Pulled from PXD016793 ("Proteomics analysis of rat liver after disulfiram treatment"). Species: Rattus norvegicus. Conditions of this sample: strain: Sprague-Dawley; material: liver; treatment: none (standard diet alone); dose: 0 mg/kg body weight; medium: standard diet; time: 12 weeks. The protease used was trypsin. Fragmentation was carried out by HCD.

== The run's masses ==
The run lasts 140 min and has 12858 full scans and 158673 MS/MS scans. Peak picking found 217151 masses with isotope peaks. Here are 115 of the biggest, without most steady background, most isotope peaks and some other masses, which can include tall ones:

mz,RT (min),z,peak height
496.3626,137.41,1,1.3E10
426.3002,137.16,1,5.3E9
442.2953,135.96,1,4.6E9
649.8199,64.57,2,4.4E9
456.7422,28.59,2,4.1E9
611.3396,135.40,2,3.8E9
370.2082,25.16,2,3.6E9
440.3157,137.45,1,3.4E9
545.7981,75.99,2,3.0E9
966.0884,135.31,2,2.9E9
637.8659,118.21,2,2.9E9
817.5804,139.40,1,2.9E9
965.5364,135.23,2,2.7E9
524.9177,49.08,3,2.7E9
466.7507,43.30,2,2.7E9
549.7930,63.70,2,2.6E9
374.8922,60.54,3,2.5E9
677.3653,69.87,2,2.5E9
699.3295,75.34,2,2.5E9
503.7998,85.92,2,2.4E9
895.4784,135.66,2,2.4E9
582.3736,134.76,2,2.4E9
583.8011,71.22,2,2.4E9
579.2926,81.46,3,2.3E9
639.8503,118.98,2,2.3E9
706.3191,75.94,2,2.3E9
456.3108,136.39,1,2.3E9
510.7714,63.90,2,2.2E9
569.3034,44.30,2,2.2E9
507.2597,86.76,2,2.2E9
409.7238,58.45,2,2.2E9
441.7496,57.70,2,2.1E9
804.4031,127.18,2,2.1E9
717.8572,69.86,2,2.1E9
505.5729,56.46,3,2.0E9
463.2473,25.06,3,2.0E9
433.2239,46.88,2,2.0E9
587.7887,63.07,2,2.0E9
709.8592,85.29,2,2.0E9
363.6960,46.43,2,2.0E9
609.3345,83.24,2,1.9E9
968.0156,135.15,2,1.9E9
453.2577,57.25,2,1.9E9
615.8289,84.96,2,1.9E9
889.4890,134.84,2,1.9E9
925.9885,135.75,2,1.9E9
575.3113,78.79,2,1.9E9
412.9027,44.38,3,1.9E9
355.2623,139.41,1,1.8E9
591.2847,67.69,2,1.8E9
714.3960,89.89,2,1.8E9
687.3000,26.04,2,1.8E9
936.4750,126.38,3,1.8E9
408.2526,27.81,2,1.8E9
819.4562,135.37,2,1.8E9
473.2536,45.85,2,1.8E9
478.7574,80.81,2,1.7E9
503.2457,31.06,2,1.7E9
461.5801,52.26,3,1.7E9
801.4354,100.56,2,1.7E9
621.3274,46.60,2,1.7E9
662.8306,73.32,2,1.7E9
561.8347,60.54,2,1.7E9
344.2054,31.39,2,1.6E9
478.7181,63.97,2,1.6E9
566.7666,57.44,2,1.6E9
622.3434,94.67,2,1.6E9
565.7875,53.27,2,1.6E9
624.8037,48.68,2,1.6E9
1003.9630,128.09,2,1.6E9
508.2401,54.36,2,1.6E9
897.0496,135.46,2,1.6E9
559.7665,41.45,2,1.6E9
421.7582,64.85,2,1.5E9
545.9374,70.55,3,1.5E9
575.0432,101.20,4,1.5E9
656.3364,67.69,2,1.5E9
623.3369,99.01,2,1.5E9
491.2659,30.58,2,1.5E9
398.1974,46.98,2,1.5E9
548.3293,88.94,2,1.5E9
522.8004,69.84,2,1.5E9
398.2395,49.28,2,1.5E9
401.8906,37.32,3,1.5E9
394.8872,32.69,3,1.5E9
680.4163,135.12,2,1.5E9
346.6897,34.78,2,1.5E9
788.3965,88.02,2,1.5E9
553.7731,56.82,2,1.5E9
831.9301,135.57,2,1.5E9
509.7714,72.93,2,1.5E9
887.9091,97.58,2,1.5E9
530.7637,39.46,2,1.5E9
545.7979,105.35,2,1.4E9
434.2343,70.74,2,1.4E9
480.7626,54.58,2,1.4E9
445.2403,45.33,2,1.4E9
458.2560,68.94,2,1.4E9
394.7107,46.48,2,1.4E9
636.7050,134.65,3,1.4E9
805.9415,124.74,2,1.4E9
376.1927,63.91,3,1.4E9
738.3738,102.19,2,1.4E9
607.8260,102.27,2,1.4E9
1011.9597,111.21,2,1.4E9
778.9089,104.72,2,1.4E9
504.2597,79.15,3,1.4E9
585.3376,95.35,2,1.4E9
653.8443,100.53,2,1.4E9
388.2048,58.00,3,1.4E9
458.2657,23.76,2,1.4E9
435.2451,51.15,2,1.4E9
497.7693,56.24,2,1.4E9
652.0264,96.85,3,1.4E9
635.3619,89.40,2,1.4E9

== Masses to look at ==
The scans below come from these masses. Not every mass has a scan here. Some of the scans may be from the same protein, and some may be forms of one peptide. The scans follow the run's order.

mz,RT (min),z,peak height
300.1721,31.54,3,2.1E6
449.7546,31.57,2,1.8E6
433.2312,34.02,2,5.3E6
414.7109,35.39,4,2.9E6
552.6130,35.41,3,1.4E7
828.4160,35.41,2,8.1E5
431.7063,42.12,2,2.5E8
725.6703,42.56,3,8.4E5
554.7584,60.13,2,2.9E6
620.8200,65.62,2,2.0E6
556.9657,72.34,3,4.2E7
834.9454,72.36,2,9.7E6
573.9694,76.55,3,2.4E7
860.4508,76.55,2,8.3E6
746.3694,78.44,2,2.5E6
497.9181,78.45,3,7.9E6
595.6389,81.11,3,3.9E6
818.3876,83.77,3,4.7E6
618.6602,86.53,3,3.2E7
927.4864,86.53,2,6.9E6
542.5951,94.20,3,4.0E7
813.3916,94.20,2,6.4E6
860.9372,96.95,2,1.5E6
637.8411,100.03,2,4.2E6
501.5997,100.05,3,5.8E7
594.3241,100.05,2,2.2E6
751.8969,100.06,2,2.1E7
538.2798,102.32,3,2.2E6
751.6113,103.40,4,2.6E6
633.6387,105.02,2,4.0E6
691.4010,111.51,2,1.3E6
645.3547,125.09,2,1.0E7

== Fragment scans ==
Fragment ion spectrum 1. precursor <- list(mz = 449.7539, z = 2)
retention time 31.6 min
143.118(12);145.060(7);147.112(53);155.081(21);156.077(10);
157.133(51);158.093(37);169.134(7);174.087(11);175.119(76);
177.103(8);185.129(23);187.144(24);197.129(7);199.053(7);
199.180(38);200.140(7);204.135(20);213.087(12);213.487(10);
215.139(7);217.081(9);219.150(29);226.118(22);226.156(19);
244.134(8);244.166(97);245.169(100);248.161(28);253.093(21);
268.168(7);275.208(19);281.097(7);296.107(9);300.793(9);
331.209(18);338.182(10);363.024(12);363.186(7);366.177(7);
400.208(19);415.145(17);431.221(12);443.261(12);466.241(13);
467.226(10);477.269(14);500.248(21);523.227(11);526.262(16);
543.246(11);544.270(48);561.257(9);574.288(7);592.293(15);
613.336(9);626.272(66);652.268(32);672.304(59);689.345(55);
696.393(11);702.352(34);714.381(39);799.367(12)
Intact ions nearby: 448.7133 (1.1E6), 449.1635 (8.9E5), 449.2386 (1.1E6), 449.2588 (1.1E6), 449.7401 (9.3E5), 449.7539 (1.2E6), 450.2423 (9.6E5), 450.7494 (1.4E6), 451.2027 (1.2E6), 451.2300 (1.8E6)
Assigned peaks: 147.112 is y1, 248.161 is y2, 363.186 is y3, 500.248 is y4, 613.336 is y5, 714.381 is y6, 185.129 is b2, 268.168 is b3-H2O, 157.133 is a2
Candidate: ALTIHDTK
Posterior probability: 0.99
Close rivals: none close

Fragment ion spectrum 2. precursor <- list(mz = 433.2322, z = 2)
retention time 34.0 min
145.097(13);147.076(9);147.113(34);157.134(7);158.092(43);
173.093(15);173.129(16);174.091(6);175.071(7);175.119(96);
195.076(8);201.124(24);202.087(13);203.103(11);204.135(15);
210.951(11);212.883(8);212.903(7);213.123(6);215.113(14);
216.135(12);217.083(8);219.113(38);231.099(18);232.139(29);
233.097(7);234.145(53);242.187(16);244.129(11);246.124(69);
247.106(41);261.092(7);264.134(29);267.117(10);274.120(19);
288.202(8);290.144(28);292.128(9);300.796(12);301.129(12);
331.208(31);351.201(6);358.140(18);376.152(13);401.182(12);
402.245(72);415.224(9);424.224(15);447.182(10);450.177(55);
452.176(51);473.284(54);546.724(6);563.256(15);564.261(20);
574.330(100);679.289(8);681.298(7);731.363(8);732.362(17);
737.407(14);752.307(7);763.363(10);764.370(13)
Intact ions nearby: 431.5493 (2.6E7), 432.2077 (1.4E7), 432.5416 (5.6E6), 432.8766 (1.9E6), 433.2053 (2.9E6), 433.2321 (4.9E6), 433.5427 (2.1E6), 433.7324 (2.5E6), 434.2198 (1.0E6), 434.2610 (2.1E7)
Assigned peaks: 175.119 is y1, 232.139 is y2, 331.208 is y3, 402.245 is y4, 473.284 is y5, 574.330 is y6, 292.128 is b2, 158.092 is y1-NH3, 215.113 is y2-NH3, 274.120 is b2-H2O, 376.152 is b3-NH3, 447.182 is b4-NH3, 264.134 is a2, 424.224 is prec-H2O++, 145.097 is int(TA-CO), 173.093 is int(TA), 244.129 is int(TAA)
Candidate: QYTAAVGR
Posterior probability: 0.99
Close rivals: none close

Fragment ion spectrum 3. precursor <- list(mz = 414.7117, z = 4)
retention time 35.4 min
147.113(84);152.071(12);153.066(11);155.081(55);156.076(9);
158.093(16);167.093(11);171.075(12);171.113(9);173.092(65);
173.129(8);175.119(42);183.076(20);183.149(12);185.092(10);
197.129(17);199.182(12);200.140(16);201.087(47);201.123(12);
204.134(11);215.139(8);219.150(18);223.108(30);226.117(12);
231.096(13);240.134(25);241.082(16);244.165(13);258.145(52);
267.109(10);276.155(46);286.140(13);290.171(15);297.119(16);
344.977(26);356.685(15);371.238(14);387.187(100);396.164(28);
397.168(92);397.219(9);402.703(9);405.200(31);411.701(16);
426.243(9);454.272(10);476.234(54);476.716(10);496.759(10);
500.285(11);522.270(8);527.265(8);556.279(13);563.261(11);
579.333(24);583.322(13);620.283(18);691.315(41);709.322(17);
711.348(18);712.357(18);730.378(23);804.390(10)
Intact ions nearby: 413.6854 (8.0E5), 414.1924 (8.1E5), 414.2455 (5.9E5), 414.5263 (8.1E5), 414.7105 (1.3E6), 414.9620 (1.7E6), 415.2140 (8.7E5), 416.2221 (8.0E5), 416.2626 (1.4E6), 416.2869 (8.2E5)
Assigned peaks: 147.113 is y1, 276.155 is y2, 405.200 is y3, 476.234 is y4, 201.087 is b2, 709.322 is b6, 411.701 is b7++, 496.759 is b9++, 258.145 is y2-H2O, 387.187 is y3-H2O, 183.076 is b2-H2O, 297.119 is b3-H2O, 691.315 is b6-H2O, 804.390 is b7-H2O, 402.703 is b7-H2O++, 173.092 is a2, 171.113 is int(LG), 267.109 is int(EH)
Candidate: EANKEHLLGSTAEEK
Posterior probability: 0.99
Close rivals: none close

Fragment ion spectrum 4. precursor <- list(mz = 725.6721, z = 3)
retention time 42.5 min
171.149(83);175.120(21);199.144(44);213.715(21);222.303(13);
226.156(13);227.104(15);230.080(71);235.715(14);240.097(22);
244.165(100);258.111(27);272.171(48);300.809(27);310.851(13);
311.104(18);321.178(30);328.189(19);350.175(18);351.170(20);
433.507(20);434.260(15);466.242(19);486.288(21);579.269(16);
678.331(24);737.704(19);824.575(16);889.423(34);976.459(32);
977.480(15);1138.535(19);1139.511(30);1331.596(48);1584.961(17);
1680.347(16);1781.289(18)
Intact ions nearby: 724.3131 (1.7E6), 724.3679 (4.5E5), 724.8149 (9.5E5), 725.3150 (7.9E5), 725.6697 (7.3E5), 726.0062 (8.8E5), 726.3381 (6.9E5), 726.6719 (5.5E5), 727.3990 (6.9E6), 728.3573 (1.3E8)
Assigned peaks: 175.120 is y1, 272.171 is y2, 678.331 is y5, 889.423 is y7, 976.459 is y8, 1331.596 is y11, 199.144 is b2, 328.189 is b3, 171.149 is a2
Candidate: VVEQEGTTPEESPNPDH(cam)PR
Posterior probability: 0.40
Close rivals: none close

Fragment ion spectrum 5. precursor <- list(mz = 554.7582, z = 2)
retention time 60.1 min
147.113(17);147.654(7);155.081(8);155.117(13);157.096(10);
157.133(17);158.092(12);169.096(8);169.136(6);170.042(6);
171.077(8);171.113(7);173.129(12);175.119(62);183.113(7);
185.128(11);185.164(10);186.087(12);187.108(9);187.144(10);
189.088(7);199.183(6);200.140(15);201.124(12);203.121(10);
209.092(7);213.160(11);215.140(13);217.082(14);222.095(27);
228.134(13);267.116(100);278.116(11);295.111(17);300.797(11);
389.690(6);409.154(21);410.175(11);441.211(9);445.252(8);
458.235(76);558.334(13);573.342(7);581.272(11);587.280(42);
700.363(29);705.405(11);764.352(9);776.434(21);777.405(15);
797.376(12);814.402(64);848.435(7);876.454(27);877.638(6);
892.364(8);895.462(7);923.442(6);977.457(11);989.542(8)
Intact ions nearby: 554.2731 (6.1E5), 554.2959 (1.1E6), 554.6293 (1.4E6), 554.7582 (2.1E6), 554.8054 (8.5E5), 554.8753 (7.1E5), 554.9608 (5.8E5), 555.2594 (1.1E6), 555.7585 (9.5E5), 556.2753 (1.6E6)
Assigned peaks: 175.119 is y1, 458.235 is y4, 587.280 is y5, 700.363 is y6, 814.402 is y7, 295.111 is b2, 409.154 is b3, 158.092 is y1-NH3, 441.211 is y4-NH3, 797.376 is y7-NH3, 267.116 is a2, 169.096 is int(PA), 200.140 is int(NI-CO), 228.134 is int(NI), 278.116 is int(YN)
Candidate: MYNIEPADR
Posterior probability: 0.99
Close rivals: none close

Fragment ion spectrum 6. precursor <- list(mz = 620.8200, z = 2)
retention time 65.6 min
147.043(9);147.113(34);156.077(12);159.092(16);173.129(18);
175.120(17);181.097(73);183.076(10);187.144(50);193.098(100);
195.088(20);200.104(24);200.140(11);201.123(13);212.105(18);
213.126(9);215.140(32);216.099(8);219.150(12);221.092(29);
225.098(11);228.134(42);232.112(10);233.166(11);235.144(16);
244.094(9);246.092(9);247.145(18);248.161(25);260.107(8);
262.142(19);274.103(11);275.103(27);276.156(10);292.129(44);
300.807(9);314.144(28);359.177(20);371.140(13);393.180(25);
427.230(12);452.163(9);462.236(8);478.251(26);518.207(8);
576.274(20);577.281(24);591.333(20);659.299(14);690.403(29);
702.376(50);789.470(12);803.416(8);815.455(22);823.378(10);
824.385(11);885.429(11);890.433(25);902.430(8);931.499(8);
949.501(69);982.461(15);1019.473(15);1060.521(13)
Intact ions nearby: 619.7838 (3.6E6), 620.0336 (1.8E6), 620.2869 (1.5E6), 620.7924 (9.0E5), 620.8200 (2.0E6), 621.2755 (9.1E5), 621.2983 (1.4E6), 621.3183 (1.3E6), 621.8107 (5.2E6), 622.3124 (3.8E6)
Assigned peaks: 147.113 is y1, 248.161 is y2, 478.251 is y4, 591.333 is y5, 690.403 is y6, 789.470 is y7, 949.501 is y8, 292.129 is b2, 452.163 is b3, 931.499 is y8-H2O, 275.103 is b2-NH3, 359.177 is int(C(cam)VV)
Candidate: YQC(cam)VVLTETK
Posterior probability: 0.90
Close rivals: none close
Looks chimeric with: GYESNINWEK, 2+, precursor 620.29. Ions: 221.092 is b2, 276.156 is y2, 462.236 is y3, 576.274 is y4, 890.433 is y7, 1019.473 is y8

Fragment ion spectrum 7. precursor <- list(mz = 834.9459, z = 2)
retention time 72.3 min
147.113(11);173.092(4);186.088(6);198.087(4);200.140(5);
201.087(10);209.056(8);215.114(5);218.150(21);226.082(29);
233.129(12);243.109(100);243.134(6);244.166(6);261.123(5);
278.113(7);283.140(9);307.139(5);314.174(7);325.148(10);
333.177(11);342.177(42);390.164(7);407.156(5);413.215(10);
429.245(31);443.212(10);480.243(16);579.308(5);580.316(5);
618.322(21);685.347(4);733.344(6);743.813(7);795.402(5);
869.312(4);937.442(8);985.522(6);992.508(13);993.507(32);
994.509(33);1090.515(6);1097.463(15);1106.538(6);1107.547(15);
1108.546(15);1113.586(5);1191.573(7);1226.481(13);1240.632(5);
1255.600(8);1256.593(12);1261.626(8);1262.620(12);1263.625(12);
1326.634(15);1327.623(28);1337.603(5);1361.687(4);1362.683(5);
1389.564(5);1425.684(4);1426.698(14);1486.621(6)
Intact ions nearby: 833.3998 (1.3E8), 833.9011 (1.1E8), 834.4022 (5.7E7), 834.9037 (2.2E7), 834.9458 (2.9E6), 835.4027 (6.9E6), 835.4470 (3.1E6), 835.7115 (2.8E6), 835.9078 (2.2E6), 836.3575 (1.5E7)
Assigned peaks: 147.113 is y1, 429.245 is y4, 985.522 is y9, 1113.586 is y10, 201.087 is b2, 314.174 is b3, 443.212 is b4, 1240.632 is b11, 173.092 is a2
Candidate: AELEIQKDALEPGQK
Posterior probability: 0.90
Close rivals: none close

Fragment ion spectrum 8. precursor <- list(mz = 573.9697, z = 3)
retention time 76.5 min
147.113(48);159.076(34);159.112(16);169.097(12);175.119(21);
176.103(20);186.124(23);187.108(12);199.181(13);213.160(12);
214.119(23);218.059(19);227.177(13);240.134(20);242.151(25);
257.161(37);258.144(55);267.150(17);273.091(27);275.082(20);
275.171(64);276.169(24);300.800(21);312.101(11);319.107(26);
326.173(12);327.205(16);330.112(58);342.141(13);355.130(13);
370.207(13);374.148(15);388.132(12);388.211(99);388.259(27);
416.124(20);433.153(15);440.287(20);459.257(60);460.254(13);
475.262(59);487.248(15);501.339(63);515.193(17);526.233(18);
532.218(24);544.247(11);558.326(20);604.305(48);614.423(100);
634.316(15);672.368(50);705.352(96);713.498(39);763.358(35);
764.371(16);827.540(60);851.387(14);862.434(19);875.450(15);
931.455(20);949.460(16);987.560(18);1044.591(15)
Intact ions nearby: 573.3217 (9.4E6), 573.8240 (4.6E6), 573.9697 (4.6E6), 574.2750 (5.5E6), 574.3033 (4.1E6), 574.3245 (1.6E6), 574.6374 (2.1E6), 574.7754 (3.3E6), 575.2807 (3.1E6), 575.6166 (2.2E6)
Assigned peaks: 147.113 is y1, 388.211 is y4, 459.257 is y5, 558.326 is y6, 672.368 is y7, 487.248 is b4, 634.316 is b5, 763.358 is b6, 862.434 is b7, 949.460 is b8, 370.207 is y4-H2O, 931.455 is b8-H2O
Candidate: KTEQFEVSVNVAPGSK
Posterior probability: 0.99
Close rivals: none close

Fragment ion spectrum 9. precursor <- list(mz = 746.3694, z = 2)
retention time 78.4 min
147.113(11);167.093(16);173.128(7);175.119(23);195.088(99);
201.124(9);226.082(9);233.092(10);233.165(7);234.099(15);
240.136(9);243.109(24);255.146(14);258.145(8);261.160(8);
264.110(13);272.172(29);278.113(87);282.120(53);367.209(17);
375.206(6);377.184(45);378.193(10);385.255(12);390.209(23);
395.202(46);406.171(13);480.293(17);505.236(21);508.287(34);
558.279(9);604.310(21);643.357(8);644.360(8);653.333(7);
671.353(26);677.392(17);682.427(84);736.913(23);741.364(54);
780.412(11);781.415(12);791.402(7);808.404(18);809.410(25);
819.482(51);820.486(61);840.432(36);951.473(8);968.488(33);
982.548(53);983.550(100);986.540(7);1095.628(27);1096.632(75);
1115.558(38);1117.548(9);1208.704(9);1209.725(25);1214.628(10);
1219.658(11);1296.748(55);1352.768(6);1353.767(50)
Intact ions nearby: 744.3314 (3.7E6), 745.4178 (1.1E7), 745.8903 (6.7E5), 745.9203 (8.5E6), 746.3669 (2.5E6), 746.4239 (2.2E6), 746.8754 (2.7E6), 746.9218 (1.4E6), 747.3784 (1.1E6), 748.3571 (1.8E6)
Assigned peaks: 175.119 is y1, 390.209 is y3, 505.236 is y4, 604.310 is y5, 741.364 is y6, 840.432 is y7, 968.488 is y8, 1115.558 is y9, 558.279 is y9++, 1214.628 is y10, 278.113 is b2, 377.184 is b3, 375.206 is int(VFQ)
Candidate: YNVFQVHVDSQR
Posterior probability: 0.99
Close rivals: none close
Looks chimeric with: HGSIIYHPSLLPR, 2+, precursor 745.42. Ions: 195.088 is b2, 272.172 is y2, 282.120 is b3, 385.255 is y3, 395.202 is b4, 508.287 is b5, 671.353 is b6, 682.427 is y6, 808.404 is b7, 819.482 is y7, 982.548 is y8, 1095.628 is y9, 1352.768 is y12

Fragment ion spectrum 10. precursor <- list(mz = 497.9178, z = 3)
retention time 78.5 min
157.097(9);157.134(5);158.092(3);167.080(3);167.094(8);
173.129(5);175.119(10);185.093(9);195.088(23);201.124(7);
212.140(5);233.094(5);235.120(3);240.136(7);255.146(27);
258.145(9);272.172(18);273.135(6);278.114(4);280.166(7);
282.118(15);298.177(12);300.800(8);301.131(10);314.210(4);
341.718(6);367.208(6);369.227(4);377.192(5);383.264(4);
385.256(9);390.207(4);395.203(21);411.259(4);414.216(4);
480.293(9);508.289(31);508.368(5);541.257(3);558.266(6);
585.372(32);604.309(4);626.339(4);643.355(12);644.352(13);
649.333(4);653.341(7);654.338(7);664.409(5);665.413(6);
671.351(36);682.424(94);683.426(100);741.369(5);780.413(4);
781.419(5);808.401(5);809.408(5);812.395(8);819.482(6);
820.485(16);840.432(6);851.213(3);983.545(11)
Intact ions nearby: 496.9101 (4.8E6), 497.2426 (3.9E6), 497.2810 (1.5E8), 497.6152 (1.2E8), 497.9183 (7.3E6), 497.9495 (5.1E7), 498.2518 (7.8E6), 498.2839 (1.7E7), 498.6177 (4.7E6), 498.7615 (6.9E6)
Same neutral mass as scan 9, at another charge and at about the same time. Shared peaks include scan 9's b2, y1, y3, y5, y6 and y7.
Assigned peaks: 175.119 is y1, 390.207 is y3, 604.309 is y5, 741.369 is y6, 840.432 is y7, 278.114 is b2, 158.092 is y1-NH3
Candidate: YNVFQVHVDSQR
Posterior probability: 0.90
Close rivals: none close
Looks chimeric with: HGSIIYHPSLLPR, 3+, precursor 497.28. Ions: 195.088 is b2, 272.172 is y2, 282.118 is b3, 385.256 is y3, 395.203 is b4, 508.289 is b5, 585.372 is y5, 671.351 is b6, 682.424 is y6, 819.482 is y7

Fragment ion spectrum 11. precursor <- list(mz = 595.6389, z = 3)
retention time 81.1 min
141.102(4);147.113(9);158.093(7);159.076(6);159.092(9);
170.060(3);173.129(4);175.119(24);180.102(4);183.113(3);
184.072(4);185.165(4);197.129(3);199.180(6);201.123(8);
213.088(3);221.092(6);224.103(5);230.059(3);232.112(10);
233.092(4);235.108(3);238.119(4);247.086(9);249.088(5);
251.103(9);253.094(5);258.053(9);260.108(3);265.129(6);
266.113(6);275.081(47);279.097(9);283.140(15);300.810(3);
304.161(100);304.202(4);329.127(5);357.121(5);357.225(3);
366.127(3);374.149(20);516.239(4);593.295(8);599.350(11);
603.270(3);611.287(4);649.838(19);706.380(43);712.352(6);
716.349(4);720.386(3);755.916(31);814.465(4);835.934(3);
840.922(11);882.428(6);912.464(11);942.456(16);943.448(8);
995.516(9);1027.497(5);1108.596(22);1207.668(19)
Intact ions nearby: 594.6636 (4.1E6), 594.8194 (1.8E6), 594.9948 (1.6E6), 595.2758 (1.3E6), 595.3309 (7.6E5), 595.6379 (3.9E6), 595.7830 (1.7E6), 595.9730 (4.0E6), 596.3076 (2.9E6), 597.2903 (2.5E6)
Assigned peaks: 175.119 is y1, 304.161 is y2, 516.239 is y4, 603.270 is y5, 716.349 is y6, 942.456 is y8, 593.295 is y10++, 649.838 is y11++, 706.380 is y12++, 755.916 is y13++, 835.934 is y14++, 275.081 is b2, 374.149 is b3, 158.093 is y1-NH3, 258.053 is b2-NH3, 357.121 is b3-NH3, 247.086 is a2, 173.129 is int(LS-CO), 183.113 is int(LS-H2O), 201.123 is int(LS), 213.088 is int(PD), 232.112 is int(C(cam)V-CO), 260.108 is int(C(cam)V), 357.225 is int(LSR)
Candidate: NC(cam)VLLSRPEISPDER
Posterior probability: 0.99
Close rivals: none close

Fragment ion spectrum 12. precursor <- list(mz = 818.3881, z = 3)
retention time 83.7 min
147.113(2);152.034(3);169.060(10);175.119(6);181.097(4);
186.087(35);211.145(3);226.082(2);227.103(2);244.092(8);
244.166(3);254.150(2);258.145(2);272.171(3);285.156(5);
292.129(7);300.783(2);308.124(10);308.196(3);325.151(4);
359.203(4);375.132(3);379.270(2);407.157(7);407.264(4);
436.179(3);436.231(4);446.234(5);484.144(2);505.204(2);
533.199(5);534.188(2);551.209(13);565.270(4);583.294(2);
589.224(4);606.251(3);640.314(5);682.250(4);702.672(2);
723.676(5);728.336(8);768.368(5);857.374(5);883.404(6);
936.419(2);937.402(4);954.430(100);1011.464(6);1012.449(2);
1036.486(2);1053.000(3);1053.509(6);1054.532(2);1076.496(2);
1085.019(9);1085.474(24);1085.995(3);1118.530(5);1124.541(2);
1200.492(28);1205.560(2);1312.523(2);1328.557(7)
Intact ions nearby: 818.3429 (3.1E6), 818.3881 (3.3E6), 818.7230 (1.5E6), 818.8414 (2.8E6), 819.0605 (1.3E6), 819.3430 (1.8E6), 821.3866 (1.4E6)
Assigned peaks: 175.119 is y1, 272.171 is y2, 359.203 is y3, 446.234 is y4, 583.294 is y5, 640.314 is y6, 768.368 is y7, 883.404 is y8, 1011.464 is y9, 1124.541 is y10, 1036.486 is y18++, 1085.019 is y19++, 723.676 is y19+++, 186.087 is b2, 285.156 is b3, 1053.000 is y19-CH4SO++, 1076.496 is y19-NH3++, 169.060 is b2-NH3, 308.196 is int(PPL), 407.264 is int(VPPL), 1053.509 is y19-CH4SO++ M+1
Candidate: GQVPPLVTTEC(cam)M(ox)IQDQGHSSPR
Posterior probability: 0.99
Close rivals: none close
Looks chimeric with: SGYQDMPEYENFR, 2+, precursor 818.34. Ions: 308.124 is b3, 436.231 is y3, 551.209 is b5, 565.270 is y4, 682.250 is b6, 728.336 is y5, 857.374 is y6, 954.430 is y7, 1085.474 is y8, 1200.492 is y9, 1328.557 is y10

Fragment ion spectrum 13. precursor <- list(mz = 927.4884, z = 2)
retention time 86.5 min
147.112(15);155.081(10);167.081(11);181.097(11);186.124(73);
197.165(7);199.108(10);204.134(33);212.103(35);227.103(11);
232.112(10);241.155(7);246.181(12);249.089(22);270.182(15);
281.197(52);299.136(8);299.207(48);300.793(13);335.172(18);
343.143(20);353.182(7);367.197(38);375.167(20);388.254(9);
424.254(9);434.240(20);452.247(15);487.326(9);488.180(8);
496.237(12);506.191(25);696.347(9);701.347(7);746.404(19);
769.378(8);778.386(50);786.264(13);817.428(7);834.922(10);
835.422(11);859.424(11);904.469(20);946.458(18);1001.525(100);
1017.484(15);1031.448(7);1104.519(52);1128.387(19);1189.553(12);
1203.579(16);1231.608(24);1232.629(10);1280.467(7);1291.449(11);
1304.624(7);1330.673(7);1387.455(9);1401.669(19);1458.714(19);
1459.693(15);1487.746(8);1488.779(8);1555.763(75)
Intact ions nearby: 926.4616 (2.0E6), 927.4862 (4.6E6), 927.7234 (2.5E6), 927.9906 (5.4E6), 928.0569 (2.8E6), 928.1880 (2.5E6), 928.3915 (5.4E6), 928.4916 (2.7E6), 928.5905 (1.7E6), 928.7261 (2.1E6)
Assigned peaks: 147.112 is y1, 204.134 is y2, 367.197 is y3, 496.237 is y4, 696.347 is y6, 859.424 is y7, 946.458 is y8, 1017.484 is y9, 1104.519 is y10, 1203.579 is y11, 1304.624 is y12, 1401.669 is y13, 701.347 is y13++, 1458.714 is y14, 1555.763 is y15, 778.386 is y15++, 834.922 is y16++, 186.124 is b2, 299.207 is b3, 1487.746 is b15, 769.378 is y15-H2O++, 281.197 is b3-H2O, 155.081 is int(PG), 181.097 is int(PT-H2O), 199.108 is int(PT), 353.182 is int(PGPT), 452.247 is int(PGPTV), 835.422 is y16++ M+1
Candidate: GKLPGPTVSASYSLEYGK
Posterior probability: 0.99
Close rivals: none close

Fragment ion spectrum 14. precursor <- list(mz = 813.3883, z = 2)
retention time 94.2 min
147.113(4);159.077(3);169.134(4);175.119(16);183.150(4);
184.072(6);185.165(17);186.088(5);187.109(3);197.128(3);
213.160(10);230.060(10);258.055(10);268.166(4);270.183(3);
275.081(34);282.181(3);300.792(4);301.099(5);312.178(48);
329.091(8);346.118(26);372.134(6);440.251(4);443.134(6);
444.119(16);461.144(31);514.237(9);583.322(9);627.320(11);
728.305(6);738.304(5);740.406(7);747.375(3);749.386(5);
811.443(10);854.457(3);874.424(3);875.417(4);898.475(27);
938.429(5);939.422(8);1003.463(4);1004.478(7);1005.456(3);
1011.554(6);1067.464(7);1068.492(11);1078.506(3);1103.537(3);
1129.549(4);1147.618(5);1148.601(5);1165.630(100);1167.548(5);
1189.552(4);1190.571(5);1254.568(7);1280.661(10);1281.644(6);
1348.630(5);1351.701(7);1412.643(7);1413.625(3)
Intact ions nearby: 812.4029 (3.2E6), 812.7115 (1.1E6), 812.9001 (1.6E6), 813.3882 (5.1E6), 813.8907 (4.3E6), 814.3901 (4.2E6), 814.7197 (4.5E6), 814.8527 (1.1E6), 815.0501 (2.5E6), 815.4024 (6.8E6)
Assigned peaks: 175.119 is y1, 312.178 is y2, 514.237 is y4, 627.320 is y5, 740.406 is y6, 811.443 is y7, 898.475 is y8, 1011.554 is y9, 1165.630 is y11, 583.322 is y11++, 1280.661 is y12, 1351.701 is y13, 275.081 is b2, 346.118 is b3, 461.144 is b4, 728.305 is b7, 1147.618 is y11-H2O, 1148.601 is y11-NH3, 258.055 is b2-NH3, 329.091 is b3-NH3, 443.134 is b4-H2O, 444.119 is b4-NH3, 159.077 is int(SA), 186.088 is int(NA), 268.166 is int(PGL)
Candidate: C(cam)NADPGLSALLSDHR
Posterior probability: 0.99
Close rivals: none close

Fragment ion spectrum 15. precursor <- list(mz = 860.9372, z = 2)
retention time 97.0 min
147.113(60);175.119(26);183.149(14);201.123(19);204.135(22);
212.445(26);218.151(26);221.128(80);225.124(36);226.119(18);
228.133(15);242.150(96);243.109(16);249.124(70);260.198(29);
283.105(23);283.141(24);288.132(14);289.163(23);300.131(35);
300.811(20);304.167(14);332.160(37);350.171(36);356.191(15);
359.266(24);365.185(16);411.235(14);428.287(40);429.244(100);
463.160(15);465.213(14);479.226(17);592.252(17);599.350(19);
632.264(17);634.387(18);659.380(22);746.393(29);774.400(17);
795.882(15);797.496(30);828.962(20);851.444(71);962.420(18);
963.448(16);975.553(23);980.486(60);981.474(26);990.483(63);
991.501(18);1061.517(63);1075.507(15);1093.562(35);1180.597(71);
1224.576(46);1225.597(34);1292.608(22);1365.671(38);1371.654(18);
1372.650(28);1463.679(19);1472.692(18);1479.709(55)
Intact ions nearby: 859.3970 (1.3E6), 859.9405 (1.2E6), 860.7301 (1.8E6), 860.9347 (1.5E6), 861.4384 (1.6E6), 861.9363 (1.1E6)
Assigned peaks: 147.113 is y1, 260.198 is y2, 359.266 is y3, 634.387 is y5, 851.444 is y7, 980.486 is y8, 1093.562 is y9, 1180.597 is y10, 1365.671 is y12, 1479.709 is y13, 242.150 is b2, 356.191 is b3, 963.448 is y8-NH3, 795.882 is y14-NH3++, 225.124 is b2-NH3, 300.131 is int(QNG)
Candidate: IQNGQSLEGC(cam)FQVIK
Posterior probability: 0.99
Close rivals: none close

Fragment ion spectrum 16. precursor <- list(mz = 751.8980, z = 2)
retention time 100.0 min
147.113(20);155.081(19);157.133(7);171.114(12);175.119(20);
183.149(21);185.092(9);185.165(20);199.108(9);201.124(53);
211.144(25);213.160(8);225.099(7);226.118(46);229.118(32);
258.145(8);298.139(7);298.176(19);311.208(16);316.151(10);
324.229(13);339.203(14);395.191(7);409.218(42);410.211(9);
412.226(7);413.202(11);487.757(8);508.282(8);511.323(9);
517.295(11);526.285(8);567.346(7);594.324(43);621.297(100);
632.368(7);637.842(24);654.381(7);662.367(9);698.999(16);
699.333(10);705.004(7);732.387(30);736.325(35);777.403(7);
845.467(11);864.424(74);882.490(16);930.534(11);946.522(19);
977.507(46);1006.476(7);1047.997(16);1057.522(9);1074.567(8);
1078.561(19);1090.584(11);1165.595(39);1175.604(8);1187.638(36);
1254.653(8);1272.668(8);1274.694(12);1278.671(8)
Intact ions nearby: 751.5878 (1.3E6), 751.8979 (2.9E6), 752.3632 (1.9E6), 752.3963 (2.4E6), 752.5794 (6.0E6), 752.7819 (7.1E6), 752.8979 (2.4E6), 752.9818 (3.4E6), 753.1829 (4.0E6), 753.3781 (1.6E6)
Assigned peaks: 175.119 is y1, 409.218 is y3, 621.297 is y5, 736.325 is y6, 864.424 is y7, 977.507 is y8, 1090.584 is y9, 1187.638 is y10, 594.324 is y10++, 637.842 is y11++, 229.118 is b2, 316.151 is b3, 413.202 is b4, 526.285 is b5, 882.490 is b8, 298.139 is b3-H2O, 395.191 is b4-H2O, 201.124 is a2, 183.149 is int(PL-CO), 185.092 is int(SP), 211.144 is int(PL), 298.176 is int(ISP), 324.229 is int(PLL), 567.346 is int(PLLKD)
Candidate: DISPLLKDPDSFR
Posterior probability: 0.99
Close rivals: none close

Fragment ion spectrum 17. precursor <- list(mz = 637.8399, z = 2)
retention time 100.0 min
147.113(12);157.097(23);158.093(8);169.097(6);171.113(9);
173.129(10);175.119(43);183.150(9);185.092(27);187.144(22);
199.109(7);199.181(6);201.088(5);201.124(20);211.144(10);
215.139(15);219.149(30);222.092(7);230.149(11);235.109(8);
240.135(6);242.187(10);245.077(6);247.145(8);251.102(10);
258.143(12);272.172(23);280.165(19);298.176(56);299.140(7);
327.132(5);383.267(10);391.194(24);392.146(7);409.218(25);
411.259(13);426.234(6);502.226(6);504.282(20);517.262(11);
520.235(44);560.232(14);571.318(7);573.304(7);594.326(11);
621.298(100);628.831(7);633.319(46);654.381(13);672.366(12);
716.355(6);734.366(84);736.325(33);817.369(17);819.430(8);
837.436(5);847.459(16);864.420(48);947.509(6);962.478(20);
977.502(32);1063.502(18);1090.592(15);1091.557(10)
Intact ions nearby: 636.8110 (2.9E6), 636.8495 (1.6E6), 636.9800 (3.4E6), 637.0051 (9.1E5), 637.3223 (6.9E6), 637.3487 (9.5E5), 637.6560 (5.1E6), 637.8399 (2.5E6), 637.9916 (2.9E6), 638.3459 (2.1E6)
Relative to scan 16, the neutral mass is about 228.12 Da lighter. The two peak together, so the shorter may have broken off the longer in the ion source. Recurring here: scan 16's y1, y3, y5, y6, y7, y8, y9 and y10++. Shifted by that mass: scan 16's b4 to 185.092 (b2 here), b5 to 298.176 (b3 here), b8 to 654.381 (b6 here).
Assigned peaks: 175.119 is y1, 409.218 is y3, 621.298 is y5, 736.325 is y6, 864.420 is y7, 977.502 is y8, 1090.592 is y9, 594.326 is y10++, 185.092 is b2, 298.176 is b3, 411.259 is b4, 654.381 is b6, 158.093 is y1-NH3, 280.165 is b3-H2O, 157.097 is a2, 383.267 is a4, 628.831 is prec-H2O++, 183.150 is int(PL-CO), 211.144 is int(PL), 235.109 is int(SF), 242.187 is int(LK)
Candidate: SPLLKDPDSFR
Posterior probability: 0.99
Close rivals: none close

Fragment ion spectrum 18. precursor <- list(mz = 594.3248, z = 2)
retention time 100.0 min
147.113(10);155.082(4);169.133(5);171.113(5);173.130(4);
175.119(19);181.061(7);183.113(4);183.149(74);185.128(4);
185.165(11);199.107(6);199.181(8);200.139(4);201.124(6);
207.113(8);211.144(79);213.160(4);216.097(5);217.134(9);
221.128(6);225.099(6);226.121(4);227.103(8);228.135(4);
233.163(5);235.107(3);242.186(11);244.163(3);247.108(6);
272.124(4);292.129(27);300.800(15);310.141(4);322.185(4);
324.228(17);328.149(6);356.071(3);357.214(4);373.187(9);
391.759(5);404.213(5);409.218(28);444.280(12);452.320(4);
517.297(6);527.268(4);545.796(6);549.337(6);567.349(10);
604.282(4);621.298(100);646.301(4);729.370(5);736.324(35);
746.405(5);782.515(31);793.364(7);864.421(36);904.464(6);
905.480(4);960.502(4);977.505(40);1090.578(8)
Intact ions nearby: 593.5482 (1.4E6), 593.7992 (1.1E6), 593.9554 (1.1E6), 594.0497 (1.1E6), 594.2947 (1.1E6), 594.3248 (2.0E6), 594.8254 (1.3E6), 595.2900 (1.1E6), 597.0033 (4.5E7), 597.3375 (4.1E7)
Compared with scan 17, this peptide measures about 87.03 Da lighter. The two peak together, so the shorter may have broken off the longer in the ion source. The peaks in common include scan 17's y1, y3, y5, y6, y7, y8 and y9. Shifted by that mass: that scan's b3 to 211.144 (b2 here), b4 to 324.228 (b3 here), b6 to 567.349 (b5 here).
Assigned peaks: 175.119 is y1, 322.185 is y2, 409.218 is y3, 621.298 is y5, 736.324 is y6, 864.421 is y7, 977.505 is y8, 1090.578 is y9, 545.796 is y9++, 211.144 is b2, 324.228 is b3, 452.320 is b4, 567.349 is b5, 549.337 is b5-H2O, 183.149 is a2, 207.113 is int(SF-CO), 235.107 is int(SF), 242.186 is int(LK), 357.214 is int(LKD)
Candidate: PLLKDPDSFR
Posterior probability: 0.99
Close rivals: none close

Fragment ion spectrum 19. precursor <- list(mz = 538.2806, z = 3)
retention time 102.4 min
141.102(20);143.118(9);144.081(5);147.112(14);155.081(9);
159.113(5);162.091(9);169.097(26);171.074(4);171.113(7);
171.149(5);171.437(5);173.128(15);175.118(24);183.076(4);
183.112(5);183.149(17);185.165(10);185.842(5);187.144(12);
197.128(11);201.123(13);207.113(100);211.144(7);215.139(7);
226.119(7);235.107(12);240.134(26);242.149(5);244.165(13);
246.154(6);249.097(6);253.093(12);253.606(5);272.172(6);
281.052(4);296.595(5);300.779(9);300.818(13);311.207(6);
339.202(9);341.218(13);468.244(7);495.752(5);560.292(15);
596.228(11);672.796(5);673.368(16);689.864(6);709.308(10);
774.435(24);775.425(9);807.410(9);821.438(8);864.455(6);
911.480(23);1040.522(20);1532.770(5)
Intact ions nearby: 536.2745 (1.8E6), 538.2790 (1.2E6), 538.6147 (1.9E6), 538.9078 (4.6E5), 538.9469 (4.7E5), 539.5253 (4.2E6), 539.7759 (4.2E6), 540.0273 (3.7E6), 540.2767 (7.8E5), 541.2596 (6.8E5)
Assigned peaks: 175.118 is y1, 246.154 is y2, 560.292 is y4, 673.368 is y5, 911.480 is y7, 1040.522 is y8, 689.864 is y12++, 235.107 is b2, 207.113 is a2, 240.134 is int(PAA), 242.149 is int(AAV), 339.202 is int(PAAV), 468.244 is int(PAAVE)
Candidate: SFPAAVEHTIQWAR
Posterior probability: 0.99
Close rivals: none close

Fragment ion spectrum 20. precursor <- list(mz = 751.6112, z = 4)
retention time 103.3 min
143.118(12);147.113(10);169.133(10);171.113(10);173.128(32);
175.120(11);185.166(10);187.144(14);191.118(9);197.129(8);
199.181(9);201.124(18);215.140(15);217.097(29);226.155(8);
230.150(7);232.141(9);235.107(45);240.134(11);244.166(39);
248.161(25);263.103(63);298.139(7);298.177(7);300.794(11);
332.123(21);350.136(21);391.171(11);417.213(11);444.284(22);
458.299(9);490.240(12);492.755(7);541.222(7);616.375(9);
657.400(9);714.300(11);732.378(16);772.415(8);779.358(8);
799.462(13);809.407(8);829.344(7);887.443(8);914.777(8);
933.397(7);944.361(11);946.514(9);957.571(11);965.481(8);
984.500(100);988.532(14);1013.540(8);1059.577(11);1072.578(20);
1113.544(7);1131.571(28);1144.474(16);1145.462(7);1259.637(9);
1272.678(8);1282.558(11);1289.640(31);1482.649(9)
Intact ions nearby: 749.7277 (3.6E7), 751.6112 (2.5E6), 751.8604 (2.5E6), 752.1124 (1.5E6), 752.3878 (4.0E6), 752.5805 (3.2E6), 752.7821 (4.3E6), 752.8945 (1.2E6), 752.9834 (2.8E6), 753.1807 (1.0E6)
Assigned peaks: 147.113 is y1, 248.161 is y2, 444.284 is y4, 657.400 is y6, 772.415 is y7, 887.443 is y8, 984.500 is y9, 492.755 is y9++, 1131.571 is y10, 809.407 is y21+++, 263.103 is b2, 350.136 is b3, 230.150 is y2-H2O, 1113.544 is y10-H2O, 332.123 is b3-H2O, 235.107 is a2, 298.177 is int(PVT)
Candidate: FDSLDDSPEERDPLQKFPDDVNPVTK
Posterior probability: 0.90
Close rivals: none close

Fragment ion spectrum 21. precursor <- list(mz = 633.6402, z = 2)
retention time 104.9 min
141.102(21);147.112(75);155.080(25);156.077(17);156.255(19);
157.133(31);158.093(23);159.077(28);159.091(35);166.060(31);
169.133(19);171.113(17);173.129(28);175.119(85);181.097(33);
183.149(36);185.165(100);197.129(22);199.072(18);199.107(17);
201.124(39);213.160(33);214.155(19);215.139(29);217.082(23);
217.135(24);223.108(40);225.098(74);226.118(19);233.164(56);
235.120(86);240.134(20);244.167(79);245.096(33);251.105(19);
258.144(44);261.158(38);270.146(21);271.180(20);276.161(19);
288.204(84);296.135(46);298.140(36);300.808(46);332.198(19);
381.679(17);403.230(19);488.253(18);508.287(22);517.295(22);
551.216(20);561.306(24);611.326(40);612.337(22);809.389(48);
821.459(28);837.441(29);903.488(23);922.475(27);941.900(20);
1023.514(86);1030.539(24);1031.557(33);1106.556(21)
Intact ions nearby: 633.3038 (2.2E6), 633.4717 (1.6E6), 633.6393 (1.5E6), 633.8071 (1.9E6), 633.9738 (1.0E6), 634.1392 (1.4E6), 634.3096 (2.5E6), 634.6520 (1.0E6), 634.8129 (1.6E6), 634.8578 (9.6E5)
Assigned peaks: no assignments
Candidate: no reliable match

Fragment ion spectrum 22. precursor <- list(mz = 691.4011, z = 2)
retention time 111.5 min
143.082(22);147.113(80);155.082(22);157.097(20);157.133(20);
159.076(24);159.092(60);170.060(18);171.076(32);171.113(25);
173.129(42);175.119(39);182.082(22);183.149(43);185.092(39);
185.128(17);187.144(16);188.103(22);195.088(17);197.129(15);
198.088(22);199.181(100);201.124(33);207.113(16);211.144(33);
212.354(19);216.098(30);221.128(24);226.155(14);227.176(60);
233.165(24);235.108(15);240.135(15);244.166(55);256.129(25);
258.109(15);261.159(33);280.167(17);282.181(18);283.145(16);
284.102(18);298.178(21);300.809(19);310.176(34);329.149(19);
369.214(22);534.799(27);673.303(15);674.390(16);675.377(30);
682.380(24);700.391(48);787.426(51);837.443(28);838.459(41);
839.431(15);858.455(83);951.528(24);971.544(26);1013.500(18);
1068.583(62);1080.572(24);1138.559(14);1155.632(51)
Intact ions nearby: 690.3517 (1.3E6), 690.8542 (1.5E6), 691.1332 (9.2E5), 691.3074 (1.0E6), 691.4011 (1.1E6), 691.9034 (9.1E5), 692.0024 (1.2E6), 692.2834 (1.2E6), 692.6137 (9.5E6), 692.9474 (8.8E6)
Assigned peaks: 147.113 is y1, 700.391 is y6, 787.426 is y7, 858.455 is y8, 971.544 is y9, 1068.583 is y10, 534.799 is y10++, 1155.632 is y11, 227.176 is b2, 682.380 is y6-H2O, 199.181 is a2, 256.129 is int(ASP), 280.167 is int(ISP-H2O), 282.181 is int(PLA), 298.178 is int(ISP), 369.214 is int(SPLA)
Candidate: LISPLASPVDEIK
Posterior probability: 0.99
Close rivals: none close

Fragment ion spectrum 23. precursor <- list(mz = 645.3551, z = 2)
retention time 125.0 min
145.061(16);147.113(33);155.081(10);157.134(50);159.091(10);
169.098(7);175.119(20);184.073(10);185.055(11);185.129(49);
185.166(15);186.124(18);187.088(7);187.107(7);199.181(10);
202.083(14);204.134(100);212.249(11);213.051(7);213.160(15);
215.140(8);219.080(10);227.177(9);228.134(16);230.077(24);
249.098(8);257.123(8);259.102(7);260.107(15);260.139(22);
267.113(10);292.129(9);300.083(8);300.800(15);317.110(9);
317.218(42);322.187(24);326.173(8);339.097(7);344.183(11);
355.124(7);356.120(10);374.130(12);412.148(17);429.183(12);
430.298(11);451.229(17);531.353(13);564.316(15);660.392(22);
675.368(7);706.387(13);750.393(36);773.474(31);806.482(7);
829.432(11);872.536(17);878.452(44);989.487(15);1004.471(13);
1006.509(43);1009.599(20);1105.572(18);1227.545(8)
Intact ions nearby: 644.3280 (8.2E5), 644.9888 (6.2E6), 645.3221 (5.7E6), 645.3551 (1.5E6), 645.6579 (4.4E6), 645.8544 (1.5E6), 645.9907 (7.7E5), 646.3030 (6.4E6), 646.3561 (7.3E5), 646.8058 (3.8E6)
Assigned peaks: 175.119 is y1, 322.187 is y2, 451.229 is y3, 564.316 is y4, 750.393 is y5, 878.452 is y6, 1006.509 is y7, 1105.572 is y8, 185.129 is b2, 989.487 is y7-NH3, 157.134 is a2, 159.091 is imm W
Candidate: ALVQQWLEFR
Posterior probability: 0.99
Close rivals: none close
Looks chimeric with: GSNDMQYQHVIETLIGK, 3+, precursor 644.99. Ions: 145.061 is b2, 147.113 is y1, 204.134 is y2, 259.102 is b3, 317.218 is y3, 374.130 is b4, 531.353 is y5, 660.392 is y6, 773.474 is y7, 1009.599 is y9

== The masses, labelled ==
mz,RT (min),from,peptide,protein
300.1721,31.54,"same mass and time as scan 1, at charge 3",ALTIHDTK,Uba6
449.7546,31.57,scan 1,ALTIHDTK,Uba6
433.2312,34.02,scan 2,QYTAAVGR,Itih4
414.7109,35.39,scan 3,EANKEHLLGSTAEEK,Eef1e1
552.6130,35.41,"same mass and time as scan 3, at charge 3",EANKEHLLGSTAEEK,Eef1e1
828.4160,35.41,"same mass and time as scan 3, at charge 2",EANKEHLLGSTAEEK,Eef1e1
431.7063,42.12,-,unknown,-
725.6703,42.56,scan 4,VVEQEGTTPEESPNPDH(cam)PR (only a guess),"Itih4, if the peptide is right"
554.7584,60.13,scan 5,MYNIEPADR,Uba6
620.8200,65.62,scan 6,YQC(cam)VVLTETK,Uba6
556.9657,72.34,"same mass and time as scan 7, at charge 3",AELEIQKDALEPGQK,Aprt
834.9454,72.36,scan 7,AELEIQKDALEPGQK,Aprt
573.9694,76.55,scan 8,KTEQFEVSVNVAPGSK,Itih4
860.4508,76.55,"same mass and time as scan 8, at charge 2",KTEQFEVSVNVAPGSK,Itih4
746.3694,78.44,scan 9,YNVFQVHVDSQR,"SEC24 homolog D, COPII coat complex component (A0A8I6AII2)"
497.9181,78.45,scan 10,YNVFQVHVDSQR,"SEC24 homolog D, COPII coat complex component (A0A8I6AII2)"
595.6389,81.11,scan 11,NC(cam)VLLSRPEISPDER,"SEC24 homolog D, COPII coat complex component (A0A8I6AII2)"
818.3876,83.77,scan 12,GQVPPLVTTEC(cam)M(ox)IQDQGHSSPR,"SEC24 homolog D, COPII coat complex component (A0A8I6AII2)"
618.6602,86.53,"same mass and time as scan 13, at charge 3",GKLPGPTVSASYSLEYGK,Aprt
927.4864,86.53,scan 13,GKLPGPTVSASYSLEYGK,Aprt
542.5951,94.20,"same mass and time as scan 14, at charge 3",C(cam)NADPGLSALLSDHR,Hpx
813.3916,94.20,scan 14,C(cam)NADPGLSALLSDHR,Hpx
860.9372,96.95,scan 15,IQNGQSLEGC(cam)FQVIK,Uba6
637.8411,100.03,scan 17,SPLLKDPDSFR,Aprt
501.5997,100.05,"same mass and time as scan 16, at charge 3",DISPLLKDPDSFR,Aprt
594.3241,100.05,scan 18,PLLKDPDSFR,Aprt
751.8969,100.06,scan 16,DISPLLKDPDSFR,Aprt
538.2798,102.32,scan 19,SFPAAVEHTIQWAR,Uba6
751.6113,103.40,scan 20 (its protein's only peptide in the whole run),FDSLDDSPEERDPLQKFPDDVNPVTK,Sdhaf4 (rests on one peptide)
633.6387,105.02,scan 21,unknown,-
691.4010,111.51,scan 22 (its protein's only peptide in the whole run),LISPLASPVDEIK,Ahctf1 (rests on one peptide)
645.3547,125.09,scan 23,ALVQQWLEFR,Eef1e1

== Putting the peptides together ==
- Scans 1, 5, 6, 15 and 19: 5 peptides of Ubiquitin-like modifier activating enzyme 6 (Uba6, A0ABK0LTY5). These scans cover residues 351-358, 418-427, 893-906, 937-951 and 1136-1144 of its 1317 residues.
- Scans 2 and 8: 2 peptides of Inter alpha-trypsin inhibitor, heavy chain 4 (Itih4, F7EYF5). These scans cover residues 104-111 and 124-139 of its 933 residues. Scan 4 may belong here too.
- Scans 3 and 23: 2 peptides of Eukaryotic translation elongation factor 1 epsilon-1 (Eef1e1, A0A8I6AE61). These scans cover residues 54-78 of its 174 residues.
- Scans 7, 13, 16, 17 and 18: 5 peptides of Adenine phosphoribosyltransferase (Aprt, P36972). These scans cover residues 28-40 and 90-122 of its 180 residues.
- Scans 9, 10, 11 and 12: 3 peptides of SEC24 homolog D, COPII coat complex component (ENSRNOG00000070921, A0A8I6AII2). These scans cover residues 309-330, 681-692 and 872-886 of its 1052 residues.